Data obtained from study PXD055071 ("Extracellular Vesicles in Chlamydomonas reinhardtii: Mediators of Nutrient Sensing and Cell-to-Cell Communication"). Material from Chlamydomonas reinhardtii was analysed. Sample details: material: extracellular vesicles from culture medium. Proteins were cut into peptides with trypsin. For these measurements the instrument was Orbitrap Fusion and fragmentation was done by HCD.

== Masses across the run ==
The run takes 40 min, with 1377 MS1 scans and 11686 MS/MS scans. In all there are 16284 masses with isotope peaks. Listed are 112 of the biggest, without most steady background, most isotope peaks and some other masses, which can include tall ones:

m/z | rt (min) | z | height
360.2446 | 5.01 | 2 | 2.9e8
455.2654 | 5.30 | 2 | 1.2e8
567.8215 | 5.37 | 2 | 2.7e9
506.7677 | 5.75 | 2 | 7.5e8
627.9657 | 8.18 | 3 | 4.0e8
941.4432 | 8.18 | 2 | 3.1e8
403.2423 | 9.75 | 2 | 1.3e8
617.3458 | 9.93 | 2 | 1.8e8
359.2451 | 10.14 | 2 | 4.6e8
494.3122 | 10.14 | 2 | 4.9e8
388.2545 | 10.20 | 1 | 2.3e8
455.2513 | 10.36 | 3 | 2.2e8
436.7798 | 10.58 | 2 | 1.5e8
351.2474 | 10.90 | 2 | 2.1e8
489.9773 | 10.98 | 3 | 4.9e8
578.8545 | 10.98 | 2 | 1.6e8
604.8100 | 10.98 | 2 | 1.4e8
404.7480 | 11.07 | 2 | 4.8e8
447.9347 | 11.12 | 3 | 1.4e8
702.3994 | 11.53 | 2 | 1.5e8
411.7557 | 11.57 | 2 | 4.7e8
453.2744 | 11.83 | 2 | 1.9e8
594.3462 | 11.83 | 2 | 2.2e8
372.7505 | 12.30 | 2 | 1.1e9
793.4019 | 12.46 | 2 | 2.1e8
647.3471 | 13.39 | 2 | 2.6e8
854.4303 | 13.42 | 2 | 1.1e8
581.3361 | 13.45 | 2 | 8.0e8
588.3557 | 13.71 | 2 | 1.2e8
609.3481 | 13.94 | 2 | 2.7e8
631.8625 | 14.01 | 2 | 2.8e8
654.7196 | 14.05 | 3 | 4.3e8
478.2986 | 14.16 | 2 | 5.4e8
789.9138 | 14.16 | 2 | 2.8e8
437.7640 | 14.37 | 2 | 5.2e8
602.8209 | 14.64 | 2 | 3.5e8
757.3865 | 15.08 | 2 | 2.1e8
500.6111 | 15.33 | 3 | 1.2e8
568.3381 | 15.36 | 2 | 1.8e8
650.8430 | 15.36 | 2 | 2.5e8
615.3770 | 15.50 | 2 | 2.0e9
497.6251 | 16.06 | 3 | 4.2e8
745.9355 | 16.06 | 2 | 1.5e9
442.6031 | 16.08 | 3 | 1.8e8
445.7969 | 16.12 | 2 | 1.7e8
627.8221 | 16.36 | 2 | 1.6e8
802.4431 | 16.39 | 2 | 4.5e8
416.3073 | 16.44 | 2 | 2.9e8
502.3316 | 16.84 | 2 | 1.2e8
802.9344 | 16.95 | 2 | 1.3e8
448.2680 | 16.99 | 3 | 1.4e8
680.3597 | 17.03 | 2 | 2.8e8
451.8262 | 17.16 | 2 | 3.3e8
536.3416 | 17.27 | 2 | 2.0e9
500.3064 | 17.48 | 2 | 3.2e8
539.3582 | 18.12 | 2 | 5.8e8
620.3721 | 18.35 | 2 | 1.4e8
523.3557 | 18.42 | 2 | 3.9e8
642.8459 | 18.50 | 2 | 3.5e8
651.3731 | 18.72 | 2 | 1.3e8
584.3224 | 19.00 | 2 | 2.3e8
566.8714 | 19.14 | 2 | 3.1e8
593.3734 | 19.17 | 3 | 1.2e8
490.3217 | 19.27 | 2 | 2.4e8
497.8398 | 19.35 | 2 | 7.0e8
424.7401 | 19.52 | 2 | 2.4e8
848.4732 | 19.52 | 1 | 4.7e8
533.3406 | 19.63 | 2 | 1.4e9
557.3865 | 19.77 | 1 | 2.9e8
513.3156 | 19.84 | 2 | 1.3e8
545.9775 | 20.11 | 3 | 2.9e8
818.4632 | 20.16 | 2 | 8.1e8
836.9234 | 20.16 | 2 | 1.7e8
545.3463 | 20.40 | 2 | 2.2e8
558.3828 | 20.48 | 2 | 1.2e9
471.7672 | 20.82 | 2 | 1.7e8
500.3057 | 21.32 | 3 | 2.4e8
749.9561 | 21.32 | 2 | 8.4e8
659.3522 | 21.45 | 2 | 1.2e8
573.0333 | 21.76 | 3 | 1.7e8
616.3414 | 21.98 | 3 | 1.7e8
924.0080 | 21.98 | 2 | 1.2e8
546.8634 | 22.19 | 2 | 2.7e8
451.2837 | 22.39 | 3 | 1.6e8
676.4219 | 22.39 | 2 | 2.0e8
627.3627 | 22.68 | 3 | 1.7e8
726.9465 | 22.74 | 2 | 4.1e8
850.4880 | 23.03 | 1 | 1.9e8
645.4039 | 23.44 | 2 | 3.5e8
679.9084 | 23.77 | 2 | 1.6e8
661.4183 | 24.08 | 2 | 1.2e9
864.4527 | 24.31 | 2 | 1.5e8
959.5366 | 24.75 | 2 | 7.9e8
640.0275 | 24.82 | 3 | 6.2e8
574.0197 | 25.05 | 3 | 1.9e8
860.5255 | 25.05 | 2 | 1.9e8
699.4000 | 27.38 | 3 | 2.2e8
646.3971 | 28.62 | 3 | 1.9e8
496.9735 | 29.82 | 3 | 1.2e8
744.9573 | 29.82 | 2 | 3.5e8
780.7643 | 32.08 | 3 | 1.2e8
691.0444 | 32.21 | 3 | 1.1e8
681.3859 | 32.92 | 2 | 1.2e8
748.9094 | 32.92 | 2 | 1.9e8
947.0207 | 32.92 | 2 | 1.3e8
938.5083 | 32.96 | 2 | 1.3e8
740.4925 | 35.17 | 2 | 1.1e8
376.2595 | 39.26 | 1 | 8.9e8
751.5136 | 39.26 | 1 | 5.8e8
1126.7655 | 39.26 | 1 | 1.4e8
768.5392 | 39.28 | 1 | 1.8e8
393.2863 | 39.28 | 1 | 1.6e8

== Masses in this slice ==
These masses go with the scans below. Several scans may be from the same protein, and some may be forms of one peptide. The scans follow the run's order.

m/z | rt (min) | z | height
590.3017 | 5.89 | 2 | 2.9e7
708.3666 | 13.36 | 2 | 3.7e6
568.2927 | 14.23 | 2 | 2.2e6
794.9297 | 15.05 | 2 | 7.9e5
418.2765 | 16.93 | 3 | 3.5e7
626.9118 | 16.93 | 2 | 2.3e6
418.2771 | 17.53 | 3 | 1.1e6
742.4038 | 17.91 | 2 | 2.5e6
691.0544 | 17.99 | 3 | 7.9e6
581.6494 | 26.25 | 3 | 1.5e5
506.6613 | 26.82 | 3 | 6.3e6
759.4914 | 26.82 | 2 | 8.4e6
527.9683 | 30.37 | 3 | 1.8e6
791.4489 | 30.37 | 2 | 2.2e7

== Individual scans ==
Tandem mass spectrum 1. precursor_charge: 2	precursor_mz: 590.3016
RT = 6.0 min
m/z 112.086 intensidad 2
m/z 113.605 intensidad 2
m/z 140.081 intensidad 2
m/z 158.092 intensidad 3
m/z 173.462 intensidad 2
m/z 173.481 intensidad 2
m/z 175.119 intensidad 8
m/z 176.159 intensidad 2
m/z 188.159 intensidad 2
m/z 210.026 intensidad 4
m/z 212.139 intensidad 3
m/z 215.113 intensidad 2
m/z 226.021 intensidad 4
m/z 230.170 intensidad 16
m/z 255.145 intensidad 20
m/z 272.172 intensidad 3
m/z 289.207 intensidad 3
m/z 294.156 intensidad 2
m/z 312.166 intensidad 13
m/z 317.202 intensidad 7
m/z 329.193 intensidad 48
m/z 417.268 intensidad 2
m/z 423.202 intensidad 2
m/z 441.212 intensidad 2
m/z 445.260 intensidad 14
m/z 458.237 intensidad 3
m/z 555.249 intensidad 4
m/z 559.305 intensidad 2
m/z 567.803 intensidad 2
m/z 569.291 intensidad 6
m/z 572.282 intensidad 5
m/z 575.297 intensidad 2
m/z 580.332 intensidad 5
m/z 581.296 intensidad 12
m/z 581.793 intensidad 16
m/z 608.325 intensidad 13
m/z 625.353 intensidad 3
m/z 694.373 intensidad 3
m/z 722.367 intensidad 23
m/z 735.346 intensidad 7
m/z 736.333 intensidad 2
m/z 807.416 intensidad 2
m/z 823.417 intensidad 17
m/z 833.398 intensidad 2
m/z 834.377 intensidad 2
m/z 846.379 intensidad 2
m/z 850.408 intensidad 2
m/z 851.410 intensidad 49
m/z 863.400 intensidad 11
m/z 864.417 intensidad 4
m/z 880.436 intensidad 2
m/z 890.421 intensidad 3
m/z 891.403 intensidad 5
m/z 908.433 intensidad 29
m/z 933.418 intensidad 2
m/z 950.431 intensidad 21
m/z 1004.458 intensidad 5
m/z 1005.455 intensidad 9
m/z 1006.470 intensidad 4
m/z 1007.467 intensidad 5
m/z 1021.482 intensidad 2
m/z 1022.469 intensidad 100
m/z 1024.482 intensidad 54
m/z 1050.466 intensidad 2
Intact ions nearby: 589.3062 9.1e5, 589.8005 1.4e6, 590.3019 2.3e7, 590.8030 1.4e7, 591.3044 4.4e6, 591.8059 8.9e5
Fragment ions: 175.119 (y1 +R) | 272.172 (y2 +P) | 329.193 (y3 +G) | 458.237 (y4 +E) | 572.282 (y5 +N) | 735.346 (y6 +Y) | 863.400 (y7 +Q) | 317.202 (b1 +[TMT6plex]-S) | 445.260 (b2 +Q) | 608.325 (b3 +Y) | 722.367 (b4 +N) | 851.410 (b5 +E) | 908.433 (b6 +G) | 158.092 (y1-NH3) | 255.145 (y2-NH3) | 312.166 (y3-NH3) | 441.212 (y4-NH3) | 555.249 (y5-NH3) | 846.379 (y7-NH3) | 423.202 (y7-H2O^2) | 833.398 (b5-H2O) | 834.377 (b5-NH3) | 890.421 (b6-H2O) | 891.403 (b6-NH3) | 289.207 (a1) | 417.268 (a2) | 580.332 (a3) | 694.373 (a4) | 823.417 (a5) | 880.436 (a6) | 581.296 (precursor-H2O^2) | 581.793 (precursor-NH3^2) | 112.086 (imm R-NH3) | 230.170 (intact tag)
Candidates, best first: {"[TMT6plex]-SQYNEGPR": "99%"}

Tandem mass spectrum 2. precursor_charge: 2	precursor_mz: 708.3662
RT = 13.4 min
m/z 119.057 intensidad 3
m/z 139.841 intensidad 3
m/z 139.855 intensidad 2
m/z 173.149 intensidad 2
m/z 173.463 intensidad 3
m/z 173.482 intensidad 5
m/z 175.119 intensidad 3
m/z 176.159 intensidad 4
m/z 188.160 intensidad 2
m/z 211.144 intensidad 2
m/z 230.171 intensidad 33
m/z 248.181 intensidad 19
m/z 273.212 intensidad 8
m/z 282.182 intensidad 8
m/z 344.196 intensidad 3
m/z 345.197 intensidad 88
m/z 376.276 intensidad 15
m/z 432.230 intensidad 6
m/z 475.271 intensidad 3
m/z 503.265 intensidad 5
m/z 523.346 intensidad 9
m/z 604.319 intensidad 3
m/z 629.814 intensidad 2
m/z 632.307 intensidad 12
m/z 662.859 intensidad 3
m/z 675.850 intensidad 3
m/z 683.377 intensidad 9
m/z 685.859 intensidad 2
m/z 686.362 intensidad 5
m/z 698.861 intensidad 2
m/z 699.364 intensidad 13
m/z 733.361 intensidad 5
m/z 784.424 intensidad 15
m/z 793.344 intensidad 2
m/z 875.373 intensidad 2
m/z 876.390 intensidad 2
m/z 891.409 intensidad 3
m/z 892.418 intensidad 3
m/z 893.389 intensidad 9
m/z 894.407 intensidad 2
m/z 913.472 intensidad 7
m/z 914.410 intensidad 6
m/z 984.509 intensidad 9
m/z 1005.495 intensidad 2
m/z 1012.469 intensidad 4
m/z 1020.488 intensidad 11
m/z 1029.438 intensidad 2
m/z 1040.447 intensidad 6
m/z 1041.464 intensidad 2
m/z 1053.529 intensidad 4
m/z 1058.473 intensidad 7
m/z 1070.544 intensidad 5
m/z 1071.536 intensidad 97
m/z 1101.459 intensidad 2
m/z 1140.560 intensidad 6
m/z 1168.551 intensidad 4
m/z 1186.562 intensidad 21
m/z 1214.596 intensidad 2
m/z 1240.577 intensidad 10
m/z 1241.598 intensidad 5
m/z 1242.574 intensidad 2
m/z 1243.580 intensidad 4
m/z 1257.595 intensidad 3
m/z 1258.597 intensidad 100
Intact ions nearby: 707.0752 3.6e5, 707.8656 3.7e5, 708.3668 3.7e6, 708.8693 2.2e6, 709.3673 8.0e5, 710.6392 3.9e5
Fragment ions: 376.276 (y1 +K[TMT6plex]) | 523.346 (y2 +F) | 683.377 (y3 +C[Carbamidomethyl]) | 784.424 (y4 +T) | 913.472 (y5 +E) | 984.509 (y6 +A) | 1071.536 (y7 +S) | 345.197 (b1 +[TMT6plex]-N[Deamidated]) | 432.230 (b2 +S) | 503.265 (b3 +A) | 632.307 (b4 +E) | 733.361 (b5 +T) | 893.389 (b6 +C[Carbamidomethyl]) | 1053.529 (y7-H2O) | 875.373 (b6-H2O) | 475.271 (a3) | 604.319 (a4) | 699.364 (precursor-H2O^2) | 230.171 (intact tag)
Candidates, best first: {"[TMT6plex]-N[Deamidated]SAETC[Carbamidomethyl]FK[TMT6plex]": "99%"}

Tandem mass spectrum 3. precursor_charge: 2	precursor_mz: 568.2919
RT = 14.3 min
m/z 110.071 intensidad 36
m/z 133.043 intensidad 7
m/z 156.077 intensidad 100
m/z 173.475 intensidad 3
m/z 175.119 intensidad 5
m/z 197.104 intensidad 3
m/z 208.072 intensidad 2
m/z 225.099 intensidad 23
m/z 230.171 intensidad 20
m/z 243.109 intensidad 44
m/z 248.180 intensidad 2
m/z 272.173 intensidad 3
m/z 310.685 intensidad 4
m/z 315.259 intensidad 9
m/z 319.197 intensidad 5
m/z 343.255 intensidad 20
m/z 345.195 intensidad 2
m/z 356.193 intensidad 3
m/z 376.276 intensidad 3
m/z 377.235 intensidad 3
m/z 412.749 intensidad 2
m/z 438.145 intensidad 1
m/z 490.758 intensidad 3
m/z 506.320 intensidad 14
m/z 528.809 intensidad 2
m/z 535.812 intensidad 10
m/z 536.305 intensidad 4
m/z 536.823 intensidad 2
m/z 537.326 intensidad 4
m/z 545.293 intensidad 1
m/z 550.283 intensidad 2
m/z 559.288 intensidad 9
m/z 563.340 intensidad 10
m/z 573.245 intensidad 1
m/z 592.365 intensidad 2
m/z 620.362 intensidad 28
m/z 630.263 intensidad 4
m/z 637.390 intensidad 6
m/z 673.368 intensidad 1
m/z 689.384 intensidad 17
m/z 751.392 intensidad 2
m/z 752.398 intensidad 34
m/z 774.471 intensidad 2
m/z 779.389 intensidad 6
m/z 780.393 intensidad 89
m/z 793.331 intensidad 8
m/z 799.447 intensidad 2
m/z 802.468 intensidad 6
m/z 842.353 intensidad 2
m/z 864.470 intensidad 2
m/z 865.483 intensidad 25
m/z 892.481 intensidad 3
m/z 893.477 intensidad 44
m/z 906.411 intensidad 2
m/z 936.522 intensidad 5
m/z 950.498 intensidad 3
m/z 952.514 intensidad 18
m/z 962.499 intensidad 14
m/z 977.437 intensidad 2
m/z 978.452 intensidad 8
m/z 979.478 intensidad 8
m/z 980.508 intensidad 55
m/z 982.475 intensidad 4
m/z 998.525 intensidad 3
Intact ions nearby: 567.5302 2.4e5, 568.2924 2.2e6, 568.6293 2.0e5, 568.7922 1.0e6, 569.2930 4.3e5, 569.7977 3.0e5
Fragment ions: 156.077 (y1 +H) | 243.109 (y2 +S) | 356.193 (y3 +L) | 573.245 (y5 +GC[Carbamidomethyl]) | 630.263 (y6 +G) | 793.331 (y7 +Y) | 343.255 (b1 +[TMT6plex]-I) | 506.320 (b2 +Y) | 563.340 (b3 +G) | 620.362 (b4 +G) | 780.393 (b5 +C[Carbamidomethyl]) | 893.477 (b6 +L) | 980.508 (b7 +S) | 225.099 (y2-H2O) | 962.499 (b7-H2O) | 315.259 (a1) | 592.365 (a4) | 752.398 (a5) | 865.483 (a6) | 952.514 (a7) | 559.288 (precursor-H2O^2) | 438.145 (YGGC[Carbamidomethyl] internal) | 110.071 (imm H) | 133.043 (imm C(cam)) | 230.171 (intact tag)
Candidates, best first: {"[TMT6plex]-IYGGC[Carbamidomethyl]LSH": "99%"}

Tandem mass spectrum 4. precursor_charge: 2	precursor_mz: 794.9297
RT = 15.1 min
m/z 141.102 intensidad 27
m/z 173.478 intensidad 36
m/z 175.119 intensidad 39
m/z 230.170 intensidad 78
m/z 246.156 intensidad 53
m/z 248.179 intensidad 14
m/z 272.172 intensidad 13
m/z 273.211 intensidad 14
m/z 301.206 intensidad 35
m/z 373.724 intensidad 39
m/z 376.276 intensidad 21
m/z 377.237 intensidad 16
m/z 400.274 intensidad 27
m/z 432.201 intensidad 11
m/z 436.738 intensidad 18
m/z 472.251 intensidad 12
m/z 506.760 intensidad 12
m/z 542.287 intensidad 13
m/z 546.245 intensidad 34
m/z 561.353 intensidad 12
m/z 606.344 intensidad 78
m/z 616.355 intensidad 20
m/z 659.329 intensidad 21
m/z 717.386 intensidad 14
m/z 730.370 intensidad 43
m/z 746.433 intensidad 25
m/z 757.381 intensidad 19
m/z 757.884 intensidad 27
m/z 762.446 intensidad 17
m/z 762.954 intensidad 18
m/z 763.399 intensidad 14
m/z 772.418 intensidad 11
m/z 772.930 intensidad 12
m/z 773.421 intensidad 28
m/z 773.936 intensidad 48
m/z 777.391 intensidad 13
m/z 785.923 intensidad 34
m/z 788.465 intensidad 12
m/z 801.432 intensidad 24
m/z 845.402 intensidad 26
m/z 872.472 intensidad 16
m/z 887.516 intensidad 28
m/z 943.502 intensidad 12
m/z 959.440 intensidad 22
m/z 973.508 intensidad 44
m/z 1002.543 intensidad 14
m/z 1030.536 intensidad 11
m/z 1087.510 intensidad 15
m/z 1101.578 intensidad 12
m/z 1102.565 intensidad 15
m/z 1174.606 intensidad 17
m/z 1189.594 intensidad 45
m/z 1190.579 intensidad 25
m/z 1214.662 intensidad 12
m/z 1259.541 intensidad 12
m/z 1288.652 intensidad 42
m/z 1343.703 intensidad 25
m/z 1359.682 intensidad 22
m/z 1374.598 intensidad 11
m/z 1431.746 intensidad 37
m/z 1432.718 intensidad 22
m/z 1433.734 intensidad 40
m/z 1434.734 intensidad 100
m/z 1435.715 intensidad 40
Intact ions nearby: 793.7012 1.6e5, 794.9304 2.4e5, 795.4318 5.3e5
Fragment ions: 175.119 (y1 +R) | 246.156 (y2 +A) | 717.386 (y7) | 973.508 (y10 +GQA) | 1102.565 (y11 +E) | 1189.594 (y12 +S) | 1288.652 (y13 +V) | 301.206 (b1 +[TMT6plex]-A) | 400.274 (b2 +V) | 616.355 (b4 +SE) | 801.432 (b6 +GQ) | 872.472 (b7 +A) | 943.502 (b8 +A) | 1030.536 (b9 +S) | 1101.578 (b10 +A) | 1214.662 (b11 +L) | 1343.703 (b12 +E) | 542.287 (y5-NH3) | 273.211 (a1) | 1002.543 (a9) | 785.923 (precursor-H2O^2) | 230.170 (intact tag)
Candidates, best first: {"[TMT6plex]-AVSEGQAASALEAR": "99%"}

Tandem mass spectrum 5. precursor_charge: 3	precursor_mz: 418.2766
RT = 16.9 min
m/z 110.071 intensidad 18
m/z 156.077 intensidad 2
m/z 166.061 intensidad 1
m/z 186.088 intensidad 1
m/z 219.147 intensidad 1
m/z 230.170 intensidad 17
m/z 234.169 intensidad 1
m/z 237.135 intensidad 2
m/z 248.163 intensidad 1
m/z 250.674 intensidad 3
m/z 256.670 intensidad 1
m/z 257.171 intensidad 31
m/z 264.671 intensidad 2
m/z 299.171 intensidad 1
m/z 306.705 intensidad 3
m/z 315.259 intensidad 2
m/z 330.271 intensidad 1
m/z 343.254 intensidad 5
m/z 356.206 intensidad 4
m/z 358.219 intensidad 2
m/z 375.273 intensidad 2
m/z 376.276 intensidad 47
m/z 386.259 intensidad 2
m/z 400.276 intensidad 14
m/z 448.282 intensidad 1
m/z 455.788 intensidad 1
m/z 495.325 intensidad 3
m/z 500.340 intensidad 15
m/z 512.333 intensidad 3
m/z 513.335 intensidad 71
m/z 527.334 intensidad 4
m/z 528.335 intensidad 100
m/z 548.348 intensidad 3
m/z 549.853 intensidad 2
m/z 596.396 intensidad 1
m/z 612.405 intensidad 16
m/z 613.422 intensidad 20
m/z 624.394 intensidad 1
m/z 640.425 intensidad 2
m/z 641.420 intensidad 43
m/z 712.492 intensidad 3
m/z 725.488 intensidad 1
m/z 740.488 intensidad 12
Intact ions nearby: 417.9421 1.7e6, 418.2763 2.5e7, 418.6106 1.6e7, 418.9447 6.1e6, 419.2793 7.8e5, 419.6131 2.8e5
Fragment ions: 376.276 (y1 +K[TMT6plex]) | 513.335 (y2 +H) | 257.171 (y2^2) | 612.405 (y3 +V) | 306.705 (y3^2) | 725.488 (y4 +I) | 455.788 (y6^2 +GQ) | 343.254 (b1 +[TMT6plex]-L) | 400.276 (b2 +G) | 528.335 (b3 +Q) | 641.420 (b4 +I) | 740.488 (b5 +V) | 495.325 (y2-H2O) | 624.394 (b4-NH3) | 315.259 (a1) | 500.340 (a3) | 613.422 (a4) | 712.492 (a5) | 186.088 (GQ internal) | 237.135 (VH internal) | 299.171 (GQI internal) | 110.071 (imm H) | 230.170 (intact tag)
Candidates, best first: {"[TMT6plex]-LGQIVHK[TMT6plex]": "99%"}

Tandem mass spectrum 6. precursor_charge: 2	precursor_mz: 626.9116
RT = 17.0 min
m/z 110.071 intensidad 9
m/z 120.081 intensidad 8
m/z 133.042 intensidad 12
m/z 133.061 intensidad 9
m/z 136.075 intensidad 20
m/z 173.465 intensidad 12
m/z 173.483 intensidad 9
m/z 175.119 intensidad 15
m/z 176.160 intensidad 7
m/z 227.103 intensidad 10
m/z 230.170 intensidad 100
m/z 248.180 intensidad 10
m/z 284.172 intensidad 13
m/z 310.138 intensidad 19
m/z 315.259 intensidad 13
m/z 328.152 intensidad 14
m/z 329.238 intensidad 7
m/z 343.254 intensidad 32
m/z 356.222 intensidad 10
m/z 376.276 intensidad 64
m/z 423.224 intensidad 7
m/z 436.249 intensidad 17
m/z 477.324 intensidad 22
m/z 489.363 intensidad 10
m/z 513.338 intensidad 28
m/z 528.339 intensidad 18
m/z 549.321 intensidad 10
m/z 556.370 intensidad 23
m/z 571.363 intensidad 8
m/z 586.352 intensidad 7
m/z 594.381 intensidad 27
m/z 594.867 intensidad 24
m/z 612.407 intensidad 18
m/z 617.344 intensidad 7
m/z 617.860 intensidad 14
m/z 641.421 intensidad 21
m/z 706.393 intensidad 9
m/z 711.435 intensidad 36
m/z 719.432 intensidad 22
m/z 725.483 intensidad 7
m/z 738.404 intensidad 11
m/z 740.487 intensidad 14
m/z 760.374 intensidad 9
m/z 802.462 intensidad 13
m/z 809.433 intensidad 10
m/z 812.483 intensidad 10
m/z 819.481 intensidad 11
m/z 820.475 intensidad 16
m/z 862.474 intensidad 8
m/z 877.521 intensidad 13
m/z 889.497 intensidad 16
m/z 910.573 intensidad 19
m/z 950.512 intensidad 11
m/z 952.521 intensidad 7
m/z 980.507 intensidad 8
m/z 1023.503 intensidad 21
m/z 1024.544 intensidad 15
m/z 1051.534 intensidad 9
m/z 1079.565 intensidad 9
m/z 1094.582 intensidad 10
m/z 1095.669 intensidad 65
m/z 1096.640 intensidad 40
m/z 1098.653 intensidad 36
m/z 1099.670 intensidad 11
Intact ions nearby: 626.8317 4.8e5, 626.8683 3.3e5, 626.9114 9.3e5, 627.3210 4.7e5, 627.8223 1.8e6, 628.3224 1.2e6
Same neutral mass as scan 5, at another charge and at about the same time. The peaks in common include that scan's b1, b3, b4, b5, y1, y2, y3 and y4.
Fragment ions: 376.276 (y1 +K[TMT6plex]) | 513.338 (y2 +H) | 612.407 (y3 +V) | 725.483 (y4 +I) | 910.573 (y6 +GQ) | 343.254 (b1 +[TMT6plex]-L) | 528.339 (b3 +GQ) | 641.421 (b4 +I) | 740.487 (b5 +V) | 315.259 (a1) | 110.071 (imm H) | 230.170 (intact tag)
Candidates, best first: {"[TMT6plex]-LGQIVHK[TMT6plex]": "95%"}

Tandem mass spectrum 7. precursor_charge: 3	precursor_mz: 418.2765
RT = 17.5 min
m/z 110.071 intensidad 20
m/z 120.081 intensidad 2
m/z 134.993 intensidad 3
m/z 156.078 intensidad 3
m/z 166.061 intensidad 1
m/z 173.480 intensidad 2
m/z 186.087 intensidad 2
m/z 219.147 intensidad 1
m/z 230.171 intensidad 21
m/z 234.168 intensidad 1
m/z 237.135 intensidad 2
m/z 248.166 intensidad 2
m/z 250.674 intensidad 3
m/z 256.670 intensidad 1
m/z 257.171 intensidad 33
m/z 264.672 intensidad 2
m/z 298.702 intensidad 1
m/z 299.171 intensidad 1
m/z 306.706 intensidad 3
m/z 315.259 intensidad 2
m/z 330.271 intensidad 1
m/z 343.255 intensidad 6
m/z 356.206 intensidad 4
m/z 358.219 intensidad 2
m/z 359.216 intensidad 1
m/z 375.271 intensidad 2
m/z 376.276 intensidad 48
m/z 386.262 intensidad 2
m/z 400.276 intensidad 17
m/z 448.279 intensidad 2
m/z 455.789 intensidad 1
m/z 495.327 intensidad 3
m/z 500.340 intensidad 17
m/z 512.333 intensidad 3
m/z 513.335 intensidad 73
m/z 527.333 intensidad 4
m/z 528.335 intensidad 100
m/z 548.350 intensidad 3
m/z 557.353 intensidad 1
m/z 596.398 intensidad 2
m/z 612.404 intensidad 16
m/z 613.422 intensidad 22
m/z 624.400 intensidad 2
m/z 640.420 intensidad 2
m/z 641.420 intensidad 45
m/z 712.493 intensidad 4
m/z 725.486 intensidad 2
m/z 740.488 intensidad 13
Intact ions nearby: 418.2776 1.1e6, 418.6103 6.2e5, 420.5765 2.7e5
Same precursor as scan 5. The peaks in common include that scan's b5, y1, y2, y2^2, y3, y3^2, y4 and y6^2.
Fragment ions: 376.276 (y1 +K[TMT6plex]) | 513.335 (y2 +H) | 257.171 (y2^2) | 612.404 (y3 +V) | 306.706 (y3^2) | 725.486 (y4 +I) | 455.789 (y6^2 +GQ) | 343.255 (b1 +[TMT6plex]-L) | 400.276 (b2 +G) | 528.335 (b3 +Q) | 641.420 (b4 +I) | 740.488 (b5 +V) | 495.327 (y2-H2O) | 315.259 (a1) | 500.340 (a3) | 613.422 (a4) | 712.493 (a5) | 186.087 (GQ internal) | 237.135 (VH internal) | 299.171 (GQI internal) | 110.071 (imm H) | 230.171 (intact tag)
Candidates, best first: {"[TMT6plex]-LGQIVHK[TMT6plex]": "99%"}

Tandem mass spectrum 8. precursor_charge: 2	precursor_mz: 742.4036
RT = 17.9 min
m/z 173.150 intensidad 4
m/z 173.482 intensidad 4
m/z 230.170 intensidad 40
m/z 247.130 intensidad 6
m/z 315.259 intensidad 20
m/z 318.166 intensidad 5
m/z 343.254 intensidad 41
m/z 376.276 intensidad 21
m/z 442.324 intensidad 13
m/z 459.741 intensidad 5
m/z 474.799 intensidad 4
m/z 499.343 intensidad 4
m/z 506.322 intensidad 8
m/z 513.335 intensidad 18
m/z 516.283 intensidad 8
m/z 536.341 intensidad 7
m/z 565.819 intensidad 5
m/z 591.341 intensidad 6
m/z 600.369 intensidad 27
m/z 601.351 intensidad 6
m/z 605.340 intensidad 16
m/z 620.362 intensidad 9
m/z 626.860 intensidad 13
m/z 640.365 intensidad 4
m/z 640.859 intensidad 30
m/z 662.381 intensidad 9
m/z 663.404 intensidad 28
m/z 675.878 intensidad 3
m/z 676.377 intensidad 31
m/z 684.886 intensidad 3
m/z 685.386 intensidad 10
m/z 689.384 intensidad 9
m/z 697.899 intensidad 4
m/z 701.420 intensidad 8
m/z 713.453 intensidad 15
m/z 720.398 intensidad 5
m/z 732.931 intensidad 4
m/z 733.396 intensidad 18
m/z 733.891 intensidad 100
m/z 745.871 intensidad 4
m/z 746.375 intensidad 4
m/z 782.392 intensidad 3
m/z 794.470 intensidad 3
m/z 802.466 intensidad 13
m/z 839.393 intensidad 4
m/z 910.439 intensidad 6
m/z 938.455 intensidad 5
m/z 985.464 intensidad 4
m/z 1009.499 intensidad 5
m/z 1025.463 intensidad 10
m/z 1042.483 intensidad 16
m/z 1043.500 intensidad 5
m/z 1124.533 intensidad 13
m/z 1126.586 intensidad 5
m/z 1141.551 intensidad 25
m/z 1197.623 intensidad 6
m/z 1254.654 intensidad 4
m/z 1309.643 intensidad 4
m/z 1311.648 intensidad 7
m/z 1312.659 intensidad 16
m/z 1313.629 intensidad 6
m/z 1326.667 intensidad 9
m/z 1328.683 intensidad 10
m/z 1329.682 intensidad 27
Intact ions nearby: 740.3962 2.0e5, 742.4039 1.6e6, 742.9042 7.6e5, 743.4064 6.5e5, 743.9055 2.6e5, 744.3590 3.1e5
Relative to scan 3, the neutral mass is about 348.22 Da heavier. Shared peaks include scan 3's b1, b2 and b4. Shifted by that mass: that scan's y7 to 1141.551 (y8 here).
Fragment ions: 376.276 (y1 +K[TMT6plex]) | 513.335 (y2 +H) | 600.369 (y3 +S) | 713.453 (y4 +L) | 1141.551 (y8) | 343.254 (b1 +[TMT6plex]-I) | 506.322 (b2 +Y) | 620.362 (b4 +GG) | 1124.533 (y8-NH3) | 315.259 (a1) | 733.396 (precursor-H2O^2) | 733.891 (precursor-NH3^2) | 230.170 (intact tag)
Candidates, best first: {"[TMT6plex]-IYGGC[Trioxidation]LSHK[TMT6plex]": "90%"}

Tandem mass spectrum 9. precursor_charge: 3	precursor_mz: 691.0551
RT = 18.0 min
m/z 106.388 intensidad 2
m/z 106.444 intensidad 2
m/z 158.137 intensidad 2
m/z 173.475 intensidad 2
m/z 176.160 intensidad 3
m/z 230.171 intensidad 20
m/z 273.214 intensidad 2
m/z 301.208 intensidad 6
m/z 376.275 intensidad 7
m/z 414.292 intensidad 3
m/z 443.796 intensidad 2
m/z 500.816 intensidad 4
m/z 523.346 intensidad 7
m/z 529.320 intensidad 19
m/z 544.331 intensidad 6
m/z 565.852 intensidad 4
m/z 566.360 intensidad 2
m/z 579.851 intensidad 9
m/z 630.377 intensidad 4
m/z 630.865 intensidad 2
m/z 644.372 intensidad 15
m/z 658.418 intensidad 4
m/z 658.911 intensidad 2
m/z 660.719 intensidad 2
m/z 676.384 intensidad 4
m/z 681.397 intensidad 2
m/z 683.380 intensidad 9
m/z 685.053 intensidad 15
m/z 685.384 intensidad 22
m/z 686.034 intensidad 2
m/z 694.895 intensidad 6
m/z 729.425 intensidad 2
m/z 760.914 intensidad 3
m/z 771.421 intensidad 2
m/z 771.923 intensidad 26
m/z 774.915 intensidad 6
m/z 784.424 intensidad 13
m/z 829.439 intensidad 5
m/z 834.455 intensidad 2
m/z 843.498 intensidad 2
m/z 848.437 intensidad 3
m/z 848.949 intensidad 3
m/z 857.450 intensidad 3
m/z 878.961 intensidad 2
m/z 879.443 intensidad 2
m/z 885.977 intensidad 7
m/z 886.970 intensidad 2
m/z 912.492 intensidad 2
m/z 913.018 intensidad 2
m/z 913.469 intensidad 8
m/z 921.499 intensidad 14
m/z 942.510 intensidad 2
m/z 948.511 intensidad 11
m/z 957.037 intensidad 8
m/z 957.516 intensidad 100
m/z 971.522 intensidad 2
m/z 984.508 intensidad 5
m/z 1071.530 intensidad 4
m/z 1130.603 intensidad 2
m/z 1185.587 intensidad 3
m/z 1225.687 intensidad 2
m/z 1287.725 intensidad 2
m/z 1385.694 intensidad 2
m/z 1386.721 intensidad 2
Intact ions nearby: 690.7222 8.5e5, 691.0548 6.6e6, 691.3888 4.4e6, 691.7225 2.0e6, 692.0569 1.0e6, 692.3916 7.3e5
Compared with scan 2, this peptide measures about 655.43 Da heavier. The peaks in common include scan 2's y1, y2, y3, y4, y5, y6 and y7. Shifted by that mass: scan 2's b4 to 1287.725 (b8 here).
Fragment ions: 376.275 (y1 +K[TMT6plex]) | 523.346 (y2 +F) | 683.380 (y3 +C[Carbamidomethyl]) | 784.424 (y4 +T) | 913.469 (y5 +E) | 984.508 (y6 +A) | 1071.530 (y7 +S) | 1185.587 (y8 +N) | 771.923 (y9^2 +K[TMT6plex]) | 829.439 (y10^2 +D) | 885.977 (y11^2 +L) | 301.208 (b1 +[TMT6plex]-A) | 414.292 (b2 +L) | 529.320 (b3 +D) | 443.796 (b4^2 +K[TMT6plex]) | 500.816 (b5^2 +N) | 544.331 (b6^2 +S) | 579.851 (b7^2 +A) | 1287.725 (b8 +E) | 644.372 (b8^2) | 694.895 (b9^2 +T) | 774.915 (b10^2 +C[Carbamidomethyl]) | 848.437 (b11^2 +F) | 273.214 (a1) | 685.053 (precursor-H2O^3) | 685.384 (precursor-NH3^3) | 630.377 (K[TMT6plex]NSA internal) | 230.171 (intact tag)
Candidates, best first: {"[TMT6plex]-ALDK[TMT6plex]NSAETC[Carbamidomethyl]FK[TMT6plex]": "99%"}

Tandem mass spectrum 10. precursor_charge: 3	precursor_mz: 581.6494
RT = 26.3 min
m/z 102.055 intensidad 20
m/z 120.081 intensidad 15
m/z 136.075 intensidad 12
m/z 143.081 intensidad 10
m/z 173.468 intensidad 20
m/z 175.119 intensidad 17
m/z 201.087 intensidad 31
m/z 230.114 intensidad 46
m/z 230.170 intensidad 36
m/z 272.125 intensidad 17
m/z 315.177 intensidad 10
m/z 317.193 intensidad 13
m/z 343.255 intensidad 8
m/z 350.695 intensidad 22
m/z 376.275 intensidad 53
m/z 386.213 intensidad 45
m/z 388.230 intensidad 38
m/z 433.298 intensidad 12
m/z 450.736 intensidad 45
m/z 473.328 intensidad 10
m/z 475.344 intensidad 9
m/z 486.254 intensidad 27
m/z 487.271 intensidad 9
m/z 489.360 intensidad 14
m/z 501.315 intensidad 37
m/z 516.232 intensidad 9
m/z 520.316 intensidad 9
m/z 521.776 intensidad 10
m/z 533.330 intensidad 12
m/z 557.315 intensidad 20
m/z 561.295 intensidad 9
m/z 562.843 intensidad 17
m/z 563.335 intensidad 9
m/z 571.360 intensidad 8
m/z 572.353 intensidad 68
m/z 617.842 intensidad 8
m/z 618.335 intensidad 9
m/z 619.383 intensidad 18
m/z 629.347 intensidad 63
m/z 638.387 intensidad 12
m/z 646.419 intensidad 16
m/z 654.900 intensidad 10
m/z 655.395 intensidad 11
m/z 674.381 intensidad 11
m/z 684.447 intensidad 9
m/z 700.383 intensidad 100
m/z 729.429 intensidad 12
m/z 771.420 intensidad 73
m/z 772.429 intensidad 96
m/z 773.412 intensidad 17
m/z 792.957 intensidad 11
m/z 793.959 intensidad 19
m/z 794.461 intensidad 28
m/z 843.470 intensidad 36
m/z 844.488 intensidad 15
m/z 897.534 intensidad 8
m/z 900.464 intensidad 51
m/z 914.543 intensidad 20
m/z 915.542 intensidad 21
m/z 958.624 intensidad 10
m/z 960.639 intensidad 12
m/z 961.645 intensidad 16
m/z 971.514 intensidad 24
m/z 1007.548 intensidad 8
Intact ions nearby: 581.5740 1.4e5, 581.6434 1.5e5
Fragment ions: 175.119 (y1 +R) | 317.193 (y3 +AA) | 388.230 (y4 +A) | 501.315 (y5 +L) | 572.353 (y6 +A) | 772.429 (y8 +AE) | 843.470 (y9 +A) | 487.271 (b2 +[TMT6plex]-QE) | 629.347 (b4 +AA) | 700.383 (b5 +A) | 771.420 (b6 +A) | 900.464 (b7 +E) | 143.081 (AA internal) | 201.087 (EA internal) | 272.125 (EAA internal) | 102.055 (imm E) | 230.170 (intact tag)
Candidates, best first: {"[TMT6plex]-QEAAAAEAAEALAAAR": "99%"}

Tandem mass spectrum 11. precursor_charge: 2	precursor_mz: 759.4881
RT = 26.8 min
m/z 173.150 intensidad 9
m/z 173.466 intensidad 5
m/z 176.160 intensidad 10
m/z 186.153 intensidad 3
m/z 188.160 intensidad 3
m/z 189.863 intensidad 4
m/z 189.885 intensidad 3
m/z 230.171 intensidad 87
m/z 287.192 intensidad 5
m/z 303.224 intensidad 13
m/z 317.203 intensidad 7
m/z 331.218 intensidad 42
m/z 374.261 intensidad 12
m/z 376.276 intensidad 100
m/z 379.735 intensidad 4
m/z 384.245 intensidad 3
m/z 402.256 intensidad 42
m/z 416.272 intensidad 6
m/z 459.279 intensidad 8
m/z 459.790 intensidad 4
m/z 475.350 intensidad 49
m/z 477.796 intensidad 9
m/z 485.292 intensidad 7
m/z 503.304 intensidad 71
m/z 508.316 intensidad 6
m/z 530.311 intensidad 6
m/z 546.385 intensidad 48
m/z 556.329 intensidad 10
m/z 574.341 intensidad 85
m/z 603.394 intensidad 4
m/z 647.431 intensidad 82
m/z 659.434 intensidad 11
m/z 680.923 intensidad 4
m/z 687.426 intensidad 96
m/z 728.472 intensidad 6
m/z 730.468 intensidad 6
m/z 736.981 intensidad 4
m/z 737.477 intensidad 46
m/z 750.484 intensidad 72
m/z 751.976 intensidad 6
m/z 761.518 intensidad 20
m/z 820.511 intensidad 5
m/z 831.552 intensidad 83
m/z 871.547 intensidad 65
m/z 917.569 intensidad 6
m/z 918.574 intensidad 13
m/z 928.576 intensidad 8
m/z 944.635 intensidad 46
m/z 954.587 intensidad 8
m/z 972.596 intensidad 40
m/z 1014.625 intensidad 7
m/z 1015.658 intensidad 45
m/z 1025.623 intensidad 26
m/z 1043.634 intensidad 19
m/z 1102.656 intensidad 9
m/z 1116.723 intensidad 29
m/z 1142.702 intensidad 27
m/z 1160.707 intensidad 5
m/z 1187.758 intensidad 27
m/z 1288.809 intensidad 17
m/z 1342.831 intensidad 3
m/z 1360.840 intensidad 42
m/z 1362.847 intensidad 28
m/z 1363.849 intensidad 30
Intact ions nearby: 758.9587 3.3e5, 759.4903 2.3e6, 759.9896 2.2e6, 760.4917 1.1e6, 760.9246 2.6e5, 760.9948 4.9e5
Fragment ions: 376.276 (y1 +K[TMT6plex]) | 475.350 (y2 +V) | 546.385 (y3 +A) | 647.431 (y4 +T) | 831.552 (y6 +AL) | 944.635 (y7 +L) | 1116.723 (y9 +TA) | 1187.758 (y10 +A) | 331.218 (b1 +[TMT6plex]-T) | 402.256 (b2 +A) | 503.304 (b3 +T) | 574.341 (b4 +A) | 687.426 (b5 +L) | 871.547 (b7 +AL) | 972.596 (b8 +T) | 1043.634 (b9 +A) | 1142.702 (b10 +V) | 384.245 (b2-H2O) | 485.292 (b3-H2O) | 556.329 (b4-H2O) | 954.587 (b8-H2O) | 1025.623 (b9-H2O) | 303.224 (a1) | 374.261 (a2) | 659.434 (a5) | 750.484 (precursor-H2O^2) | 230.171 (intact tag)
Candidates, best first: {"[TMT6plex]-TATALALTAVK[TMT6plex]": "99%"}

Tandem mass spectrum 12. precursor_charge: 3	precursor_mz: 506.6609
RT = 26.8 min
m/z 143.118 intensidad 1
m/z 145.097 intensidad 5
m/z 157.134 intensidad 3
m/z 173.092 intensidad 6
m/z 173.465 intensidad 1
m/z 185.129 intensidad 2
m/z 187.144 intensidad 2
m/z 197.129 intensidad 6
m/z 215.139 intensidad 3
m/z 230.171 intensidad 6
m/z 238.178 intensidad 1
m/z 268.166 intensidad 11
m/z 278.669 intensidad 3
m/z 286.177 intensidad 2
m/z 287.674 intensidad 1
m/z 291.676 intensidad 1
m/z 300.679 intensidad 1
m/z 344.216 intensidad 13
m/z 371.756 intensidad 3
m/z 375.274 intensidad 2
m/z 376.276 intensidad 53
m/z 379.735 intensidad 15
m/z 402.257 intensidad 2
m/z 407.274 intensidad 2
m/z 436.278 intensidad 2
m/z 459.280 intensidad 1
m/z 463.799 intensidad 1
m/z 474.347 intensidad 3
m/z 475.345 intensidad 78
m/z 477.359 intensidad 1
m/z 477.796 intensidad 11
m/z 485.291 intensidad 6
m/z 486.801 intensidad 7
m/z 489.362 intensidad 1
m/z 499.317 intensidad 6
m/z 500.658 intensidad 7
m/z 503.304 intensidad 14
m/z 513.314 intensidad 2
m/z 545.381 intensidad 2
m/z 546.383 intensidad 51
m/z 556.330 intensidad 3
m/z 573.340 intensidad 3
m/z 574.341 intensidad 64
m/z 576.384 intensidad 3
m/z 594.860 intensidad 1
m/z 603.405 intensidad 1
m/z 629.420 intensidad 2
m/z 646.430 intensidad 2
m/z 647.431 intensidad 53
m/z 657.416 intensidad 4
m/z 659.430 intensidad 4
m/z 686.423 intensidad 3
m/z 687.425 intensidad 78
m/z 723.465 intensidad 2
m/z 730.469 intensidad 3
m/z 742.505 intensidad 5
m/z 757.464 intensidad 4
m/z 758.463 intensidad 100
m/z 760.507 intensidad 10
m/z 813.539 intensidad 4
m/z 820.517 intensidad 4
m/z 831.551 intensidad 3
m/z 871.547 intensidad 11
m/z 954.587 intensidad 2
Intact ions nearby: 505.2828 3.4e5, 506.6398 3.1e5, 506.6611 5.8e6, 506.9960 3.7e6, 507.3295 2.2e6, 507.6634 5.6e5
The same neutral mass as scan 11, in a different charge state and at about the same time. Shared peaks include that scan's b4, b5, b7, y1, y2, y3, y4 and y6.
Fragment ions: 376.276 (y1 +K[TMT6plex]) | 475.345 (y2 +V) | 238.178 (y2^2) | 546.383 (y3 +A) | 647.431 (y4 +T) | 831.551 (y6 +AL) | 402.257 (b2 +[TMT6plex]-TA) | 503.304 (b3 +T) | 574.341 (b4 +A) | 687.425 (b5 +L) | 758.463 (b6 +A) | 871.547 (b7 +L) | 629.420 (y4-H2O) | 742.505 (y5-H2O) | 371.756 (y5-H2O^2) | 813.539 (y6-H2O) | 407.274 (y6-H2O^2) | 485.291 (b3-H2O) | 556.330 (b4-H2O) | 954.587 (b8-H2O) | 659.430 (a5) | 730.469 (a6) | 500.658 (precursor-H2O^3) | 145.097 (AT-CO internal) | 157.134 (AL-CO internal) | 173.092 (AT internal) | 185.129 (AL internal) | 187.144 (LT-CO internal) | 197.129 (LT-H2O internal) | 215.139 (LT internal) | 268.166 (TAL-H2O internal) | 286.177 (TAL internal) | 230.171 (intact tag)
Candidates, best first: {"[TMT6plex]-TATALALTAVK[TMT6plex]": "99%"}

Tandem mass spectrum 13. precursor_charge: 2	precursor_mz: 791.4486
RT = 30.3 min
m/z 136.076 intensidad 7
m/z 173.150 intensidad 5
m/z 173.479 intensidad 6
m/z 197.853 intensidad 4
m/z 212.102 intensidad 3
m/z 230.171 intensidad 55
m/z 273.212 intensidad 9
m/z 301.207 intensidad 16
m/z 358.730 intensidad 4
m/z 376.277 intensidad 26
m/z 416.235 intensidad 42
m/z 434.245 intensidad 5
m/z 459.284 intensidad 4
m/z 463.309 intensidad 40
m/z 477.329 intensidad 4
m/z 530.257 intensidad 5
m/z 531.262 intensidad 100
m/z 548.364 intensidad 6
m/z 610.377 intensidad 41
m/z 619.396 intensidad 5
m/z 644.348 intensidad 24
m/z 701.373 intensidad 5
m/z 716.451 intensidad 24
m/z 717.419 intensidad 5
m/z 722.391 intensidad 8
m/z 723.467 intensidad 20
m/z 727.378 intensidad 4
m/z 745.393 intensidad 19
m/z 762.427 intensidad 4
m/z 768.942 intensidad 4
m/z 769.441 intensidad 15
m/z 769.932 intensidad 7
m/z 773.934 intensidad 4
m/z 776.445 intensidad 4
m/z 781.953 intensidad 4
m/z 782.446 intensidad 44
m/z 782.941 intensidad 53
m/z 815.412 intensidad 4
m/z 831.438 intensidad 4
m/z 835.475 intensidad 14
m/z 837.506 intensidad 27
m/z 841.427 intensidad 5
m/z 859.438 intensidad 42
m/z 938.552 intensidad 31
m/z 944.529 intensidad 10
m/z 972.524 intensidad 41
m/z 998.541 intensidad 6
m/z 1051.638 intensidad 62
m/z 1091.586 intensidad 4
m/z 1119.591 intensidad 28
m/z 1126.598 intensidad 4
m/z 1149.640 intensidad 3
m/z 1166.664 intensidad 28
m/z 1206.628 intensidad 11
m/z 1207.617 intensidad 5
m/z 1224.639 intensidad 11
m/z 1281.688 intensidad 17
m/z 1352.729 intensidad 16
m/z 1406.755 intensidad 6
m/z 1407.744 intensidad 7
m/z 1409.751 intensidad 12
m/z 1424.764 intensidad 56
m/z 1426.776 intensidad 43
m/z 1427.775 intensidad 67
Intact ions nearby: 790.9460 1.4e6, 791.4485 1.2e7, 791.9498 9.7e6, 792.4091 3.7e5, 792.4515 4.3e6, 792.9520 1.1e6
Fragment ions: 376.277 (y1 +K[TMT6plex]) | 463.309 (y2 +S) | 610.377 (y3 +F) | 723.467 (y4 +L) | 837.506 (y5 +N) | 938.552 (y6 +T) | 1051.638 (y7 +L) | 1166.664 (y8 +D) | 1281.688 (y9 +D) | 301.207 (b1 +[TMT6plex]-A) | 416.235 (b2 +D) | 531.262 (b3 +D) | 644.348 (b4 +L) | 745.393 (b5 +T) | 859.438 (b6 +N) | 972.524 (b7 +L) | 1119.591 (b8 +F) | 1206.628 (b9 +S) | 1149.640 (y8-NH3) | 727.378 (b5-H2O) | 841.427 (b6-H2O) | 273.212 (a1) | 831.438 (a6) | 944.529 (a7) | 782.446 (precursor-H2O^2) | 782.941 (precursor-NH3^2) | 230.171 (intact tag)
Candidates, best first: {"[TMT6plex]-ADDLTNLFSK[TMT6plex]": "99%"}

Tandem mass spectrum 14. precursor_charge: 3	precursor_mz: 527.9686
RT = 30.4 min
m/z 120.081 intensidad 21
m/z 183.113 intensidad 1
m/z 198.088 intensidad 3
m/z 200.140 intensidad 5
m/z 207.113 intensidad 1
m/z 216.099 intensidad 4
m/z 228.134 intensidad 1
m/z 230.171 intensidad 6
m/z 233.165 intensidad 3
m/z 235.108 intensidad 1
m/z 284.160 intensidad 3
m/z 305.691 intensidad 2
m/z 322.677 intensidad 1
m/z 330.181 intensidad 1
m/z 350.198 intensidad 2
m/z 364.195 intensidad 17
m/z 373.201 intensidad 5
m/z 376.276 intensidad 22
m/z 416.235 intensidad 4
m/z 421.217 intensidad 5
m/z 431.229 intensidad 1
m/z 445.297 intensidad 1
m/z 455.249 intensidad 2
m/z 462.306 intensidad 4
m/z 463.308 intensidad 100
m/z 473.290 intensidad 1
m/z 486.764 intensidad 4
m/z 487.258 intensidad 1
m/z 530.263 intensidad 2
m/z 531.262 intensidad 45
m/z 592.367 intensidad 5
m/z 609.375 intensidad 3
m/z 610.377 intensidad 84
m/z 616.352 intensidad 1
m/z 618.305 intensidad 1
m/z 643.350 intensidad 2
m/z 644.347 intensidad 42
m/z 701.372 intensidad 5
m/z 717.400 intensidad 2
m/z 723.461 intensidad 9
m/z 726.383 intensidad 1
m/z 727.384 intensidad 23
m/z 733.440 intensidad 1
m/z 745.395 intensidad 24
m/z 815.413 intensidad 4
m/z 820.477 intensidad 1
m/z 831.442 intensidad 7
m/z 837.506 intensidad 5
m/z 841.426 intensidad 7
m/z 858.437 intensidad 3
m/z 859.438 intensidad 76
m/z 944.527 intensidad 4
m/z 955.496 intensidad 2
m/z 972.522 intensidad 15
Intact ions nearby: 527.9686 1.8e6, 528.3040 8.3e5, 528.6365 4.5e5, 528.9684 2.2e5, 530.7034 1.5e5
The same neutral mass as scan 13, in a different charge state and at about the same time. Recurring here: scan 13's b5, b6, b7, y1, y2, y3, y4 and y5.
Fragment ions: 376.276 (y1 +K[TMT6plex]) | 463.308 (y2 +S) | 610.377 (y3 +F) | 305.691 (y3^2) | 723.461 (y4 +L) | 837.506 (y5 +N) | 416.235 (b2 +[TMT6plex]-AD) | 531.262 (b3 +D) | 644.347 (b4 +L) | 745.395 (b5 +T) | 859.438 (b6 +N) | 972.522 (b7 +L) | 445.297 (y2-H2O) | 592.367 (y3-H2O) | 820.477 (y5-NH3) | 727.384 (b5-H2O) | 841.426 (b6-H2O) | 955.496 (b7-NH3) | 616.352 (a4) | 717.400 (a5) | 831.442 (a6) | 944.527 (a7) | 198.088 (TN-H2O internal) | 200.140 (NL-CO internal) | 207.113 (FS-CO internal) | 216.099 (TN internal) | 228.134 (NL internal) | 235.108 (FS internal) | 120.081 (imm F) | 230.171 (intact tag)
Candidates, best first: {"[TMT6plex]-ADDLTNLFSK[TMT6plex]": "99%"}

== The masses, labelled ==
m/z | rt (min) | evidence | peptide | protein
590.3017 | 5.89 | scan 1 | [TMT6plex]-SQYNEGPR | 60S ribosomal protein L7a (A0A2K3D4Q4)
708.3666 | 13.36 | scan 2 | [TMT6plex]-N[Deamidated]SAETC[Carbamidomethyl]FK[TMT6plex] | 60S ribosomal protein L7a (A0A2K3D4Q4)
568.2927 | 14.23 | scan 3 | [TMT6plex]-IYGGC[Carbamidomethyl]LSH | Uncharacterized protein (A8J8P4)
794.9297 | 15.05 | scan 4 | [TMT6plex]-AVSEGQAASALEAR | Uncharacterized protein (A0A2K3CNK3)
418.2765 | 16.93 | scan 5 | [TMT6plex]-LGQIVHK[TMT6plex] | 60S ribosomal protein L7a (A0A2K3D4Q4)
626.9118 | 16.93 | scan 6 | [TMT6plex]-LGQIVHK[TMT6plex] | 60S ribosomal protein L7a (A0A2K3D4Q4)
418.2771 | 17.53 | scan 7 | [TMT6plex]-LGQIVHK[TMT6plex] | 60S ribosomal protein L7a (A0A2K3D4Q4)
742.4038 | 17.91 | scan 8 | [TMT6plex]-IYGGC[Trioxidation]LSHK[TMT6plex] | Uncharacterized protein (A8J8P4)
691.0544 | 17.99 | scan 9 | [TMT6plex]-ALDK[TMT6plex]NSAETC[Carbamidomethyl]FK[TMT6plex] | 60S ribosomal protein L7a (A0A2K3D4Q4)
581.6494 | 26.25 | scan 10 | [TMT6plex]-QEAAAAEAAEALAAAR | Uncharacterized protein (A0A2K3CNK3)
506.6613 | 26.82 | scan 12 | [TMT6plex]-TATALALTAVK[TMT6plex] | 60S ribosomal protein L7a (A0A2K3D4Q4)
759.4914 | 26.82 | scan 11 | [TMT6plex]-TATALALTAVK[TMT6plex] | 60S ribosomal protein L7a (A0A2K3D4Q4)
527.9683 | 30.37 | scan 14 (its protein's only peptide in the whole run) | [TMT6plex]-ADDLTNLFSK[TMT6plex] | RRM domain-containing protein (A0A2K3DDE6) (rests on one peptide)
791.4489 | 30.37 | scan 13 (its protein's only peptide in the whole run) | [TMT6plex]-ADDLTNLFSK[TMT6plex] | RRM domain-containing protein (A0A2K3DDE6) (rests on one peptide)

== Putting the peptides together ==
- Scans 1, 2, 5, 6, 7, 9, 11 and 12: 5 peptides of 60S ribosomal protein L7a (CHLRE_12g529651v5, A0A2K3D4Q4). These scans cover residues 16-27, 119-125, 127-137 and 153-160 of its 193 residues.
- Scans 3 and 8: 2 peptides of Uncharacterized protein (CHLRE_16g661050v5, A8J8P4). These scans cover residues 75-83 of its 117 residues.
- Scans 4 and 10: 2 peptides of Uncharacterized protein (CHLRE_18g749797v5, A0A2K3CNK3). These scans cover residues 310-323 and 1087-1102 of its 1801 residues.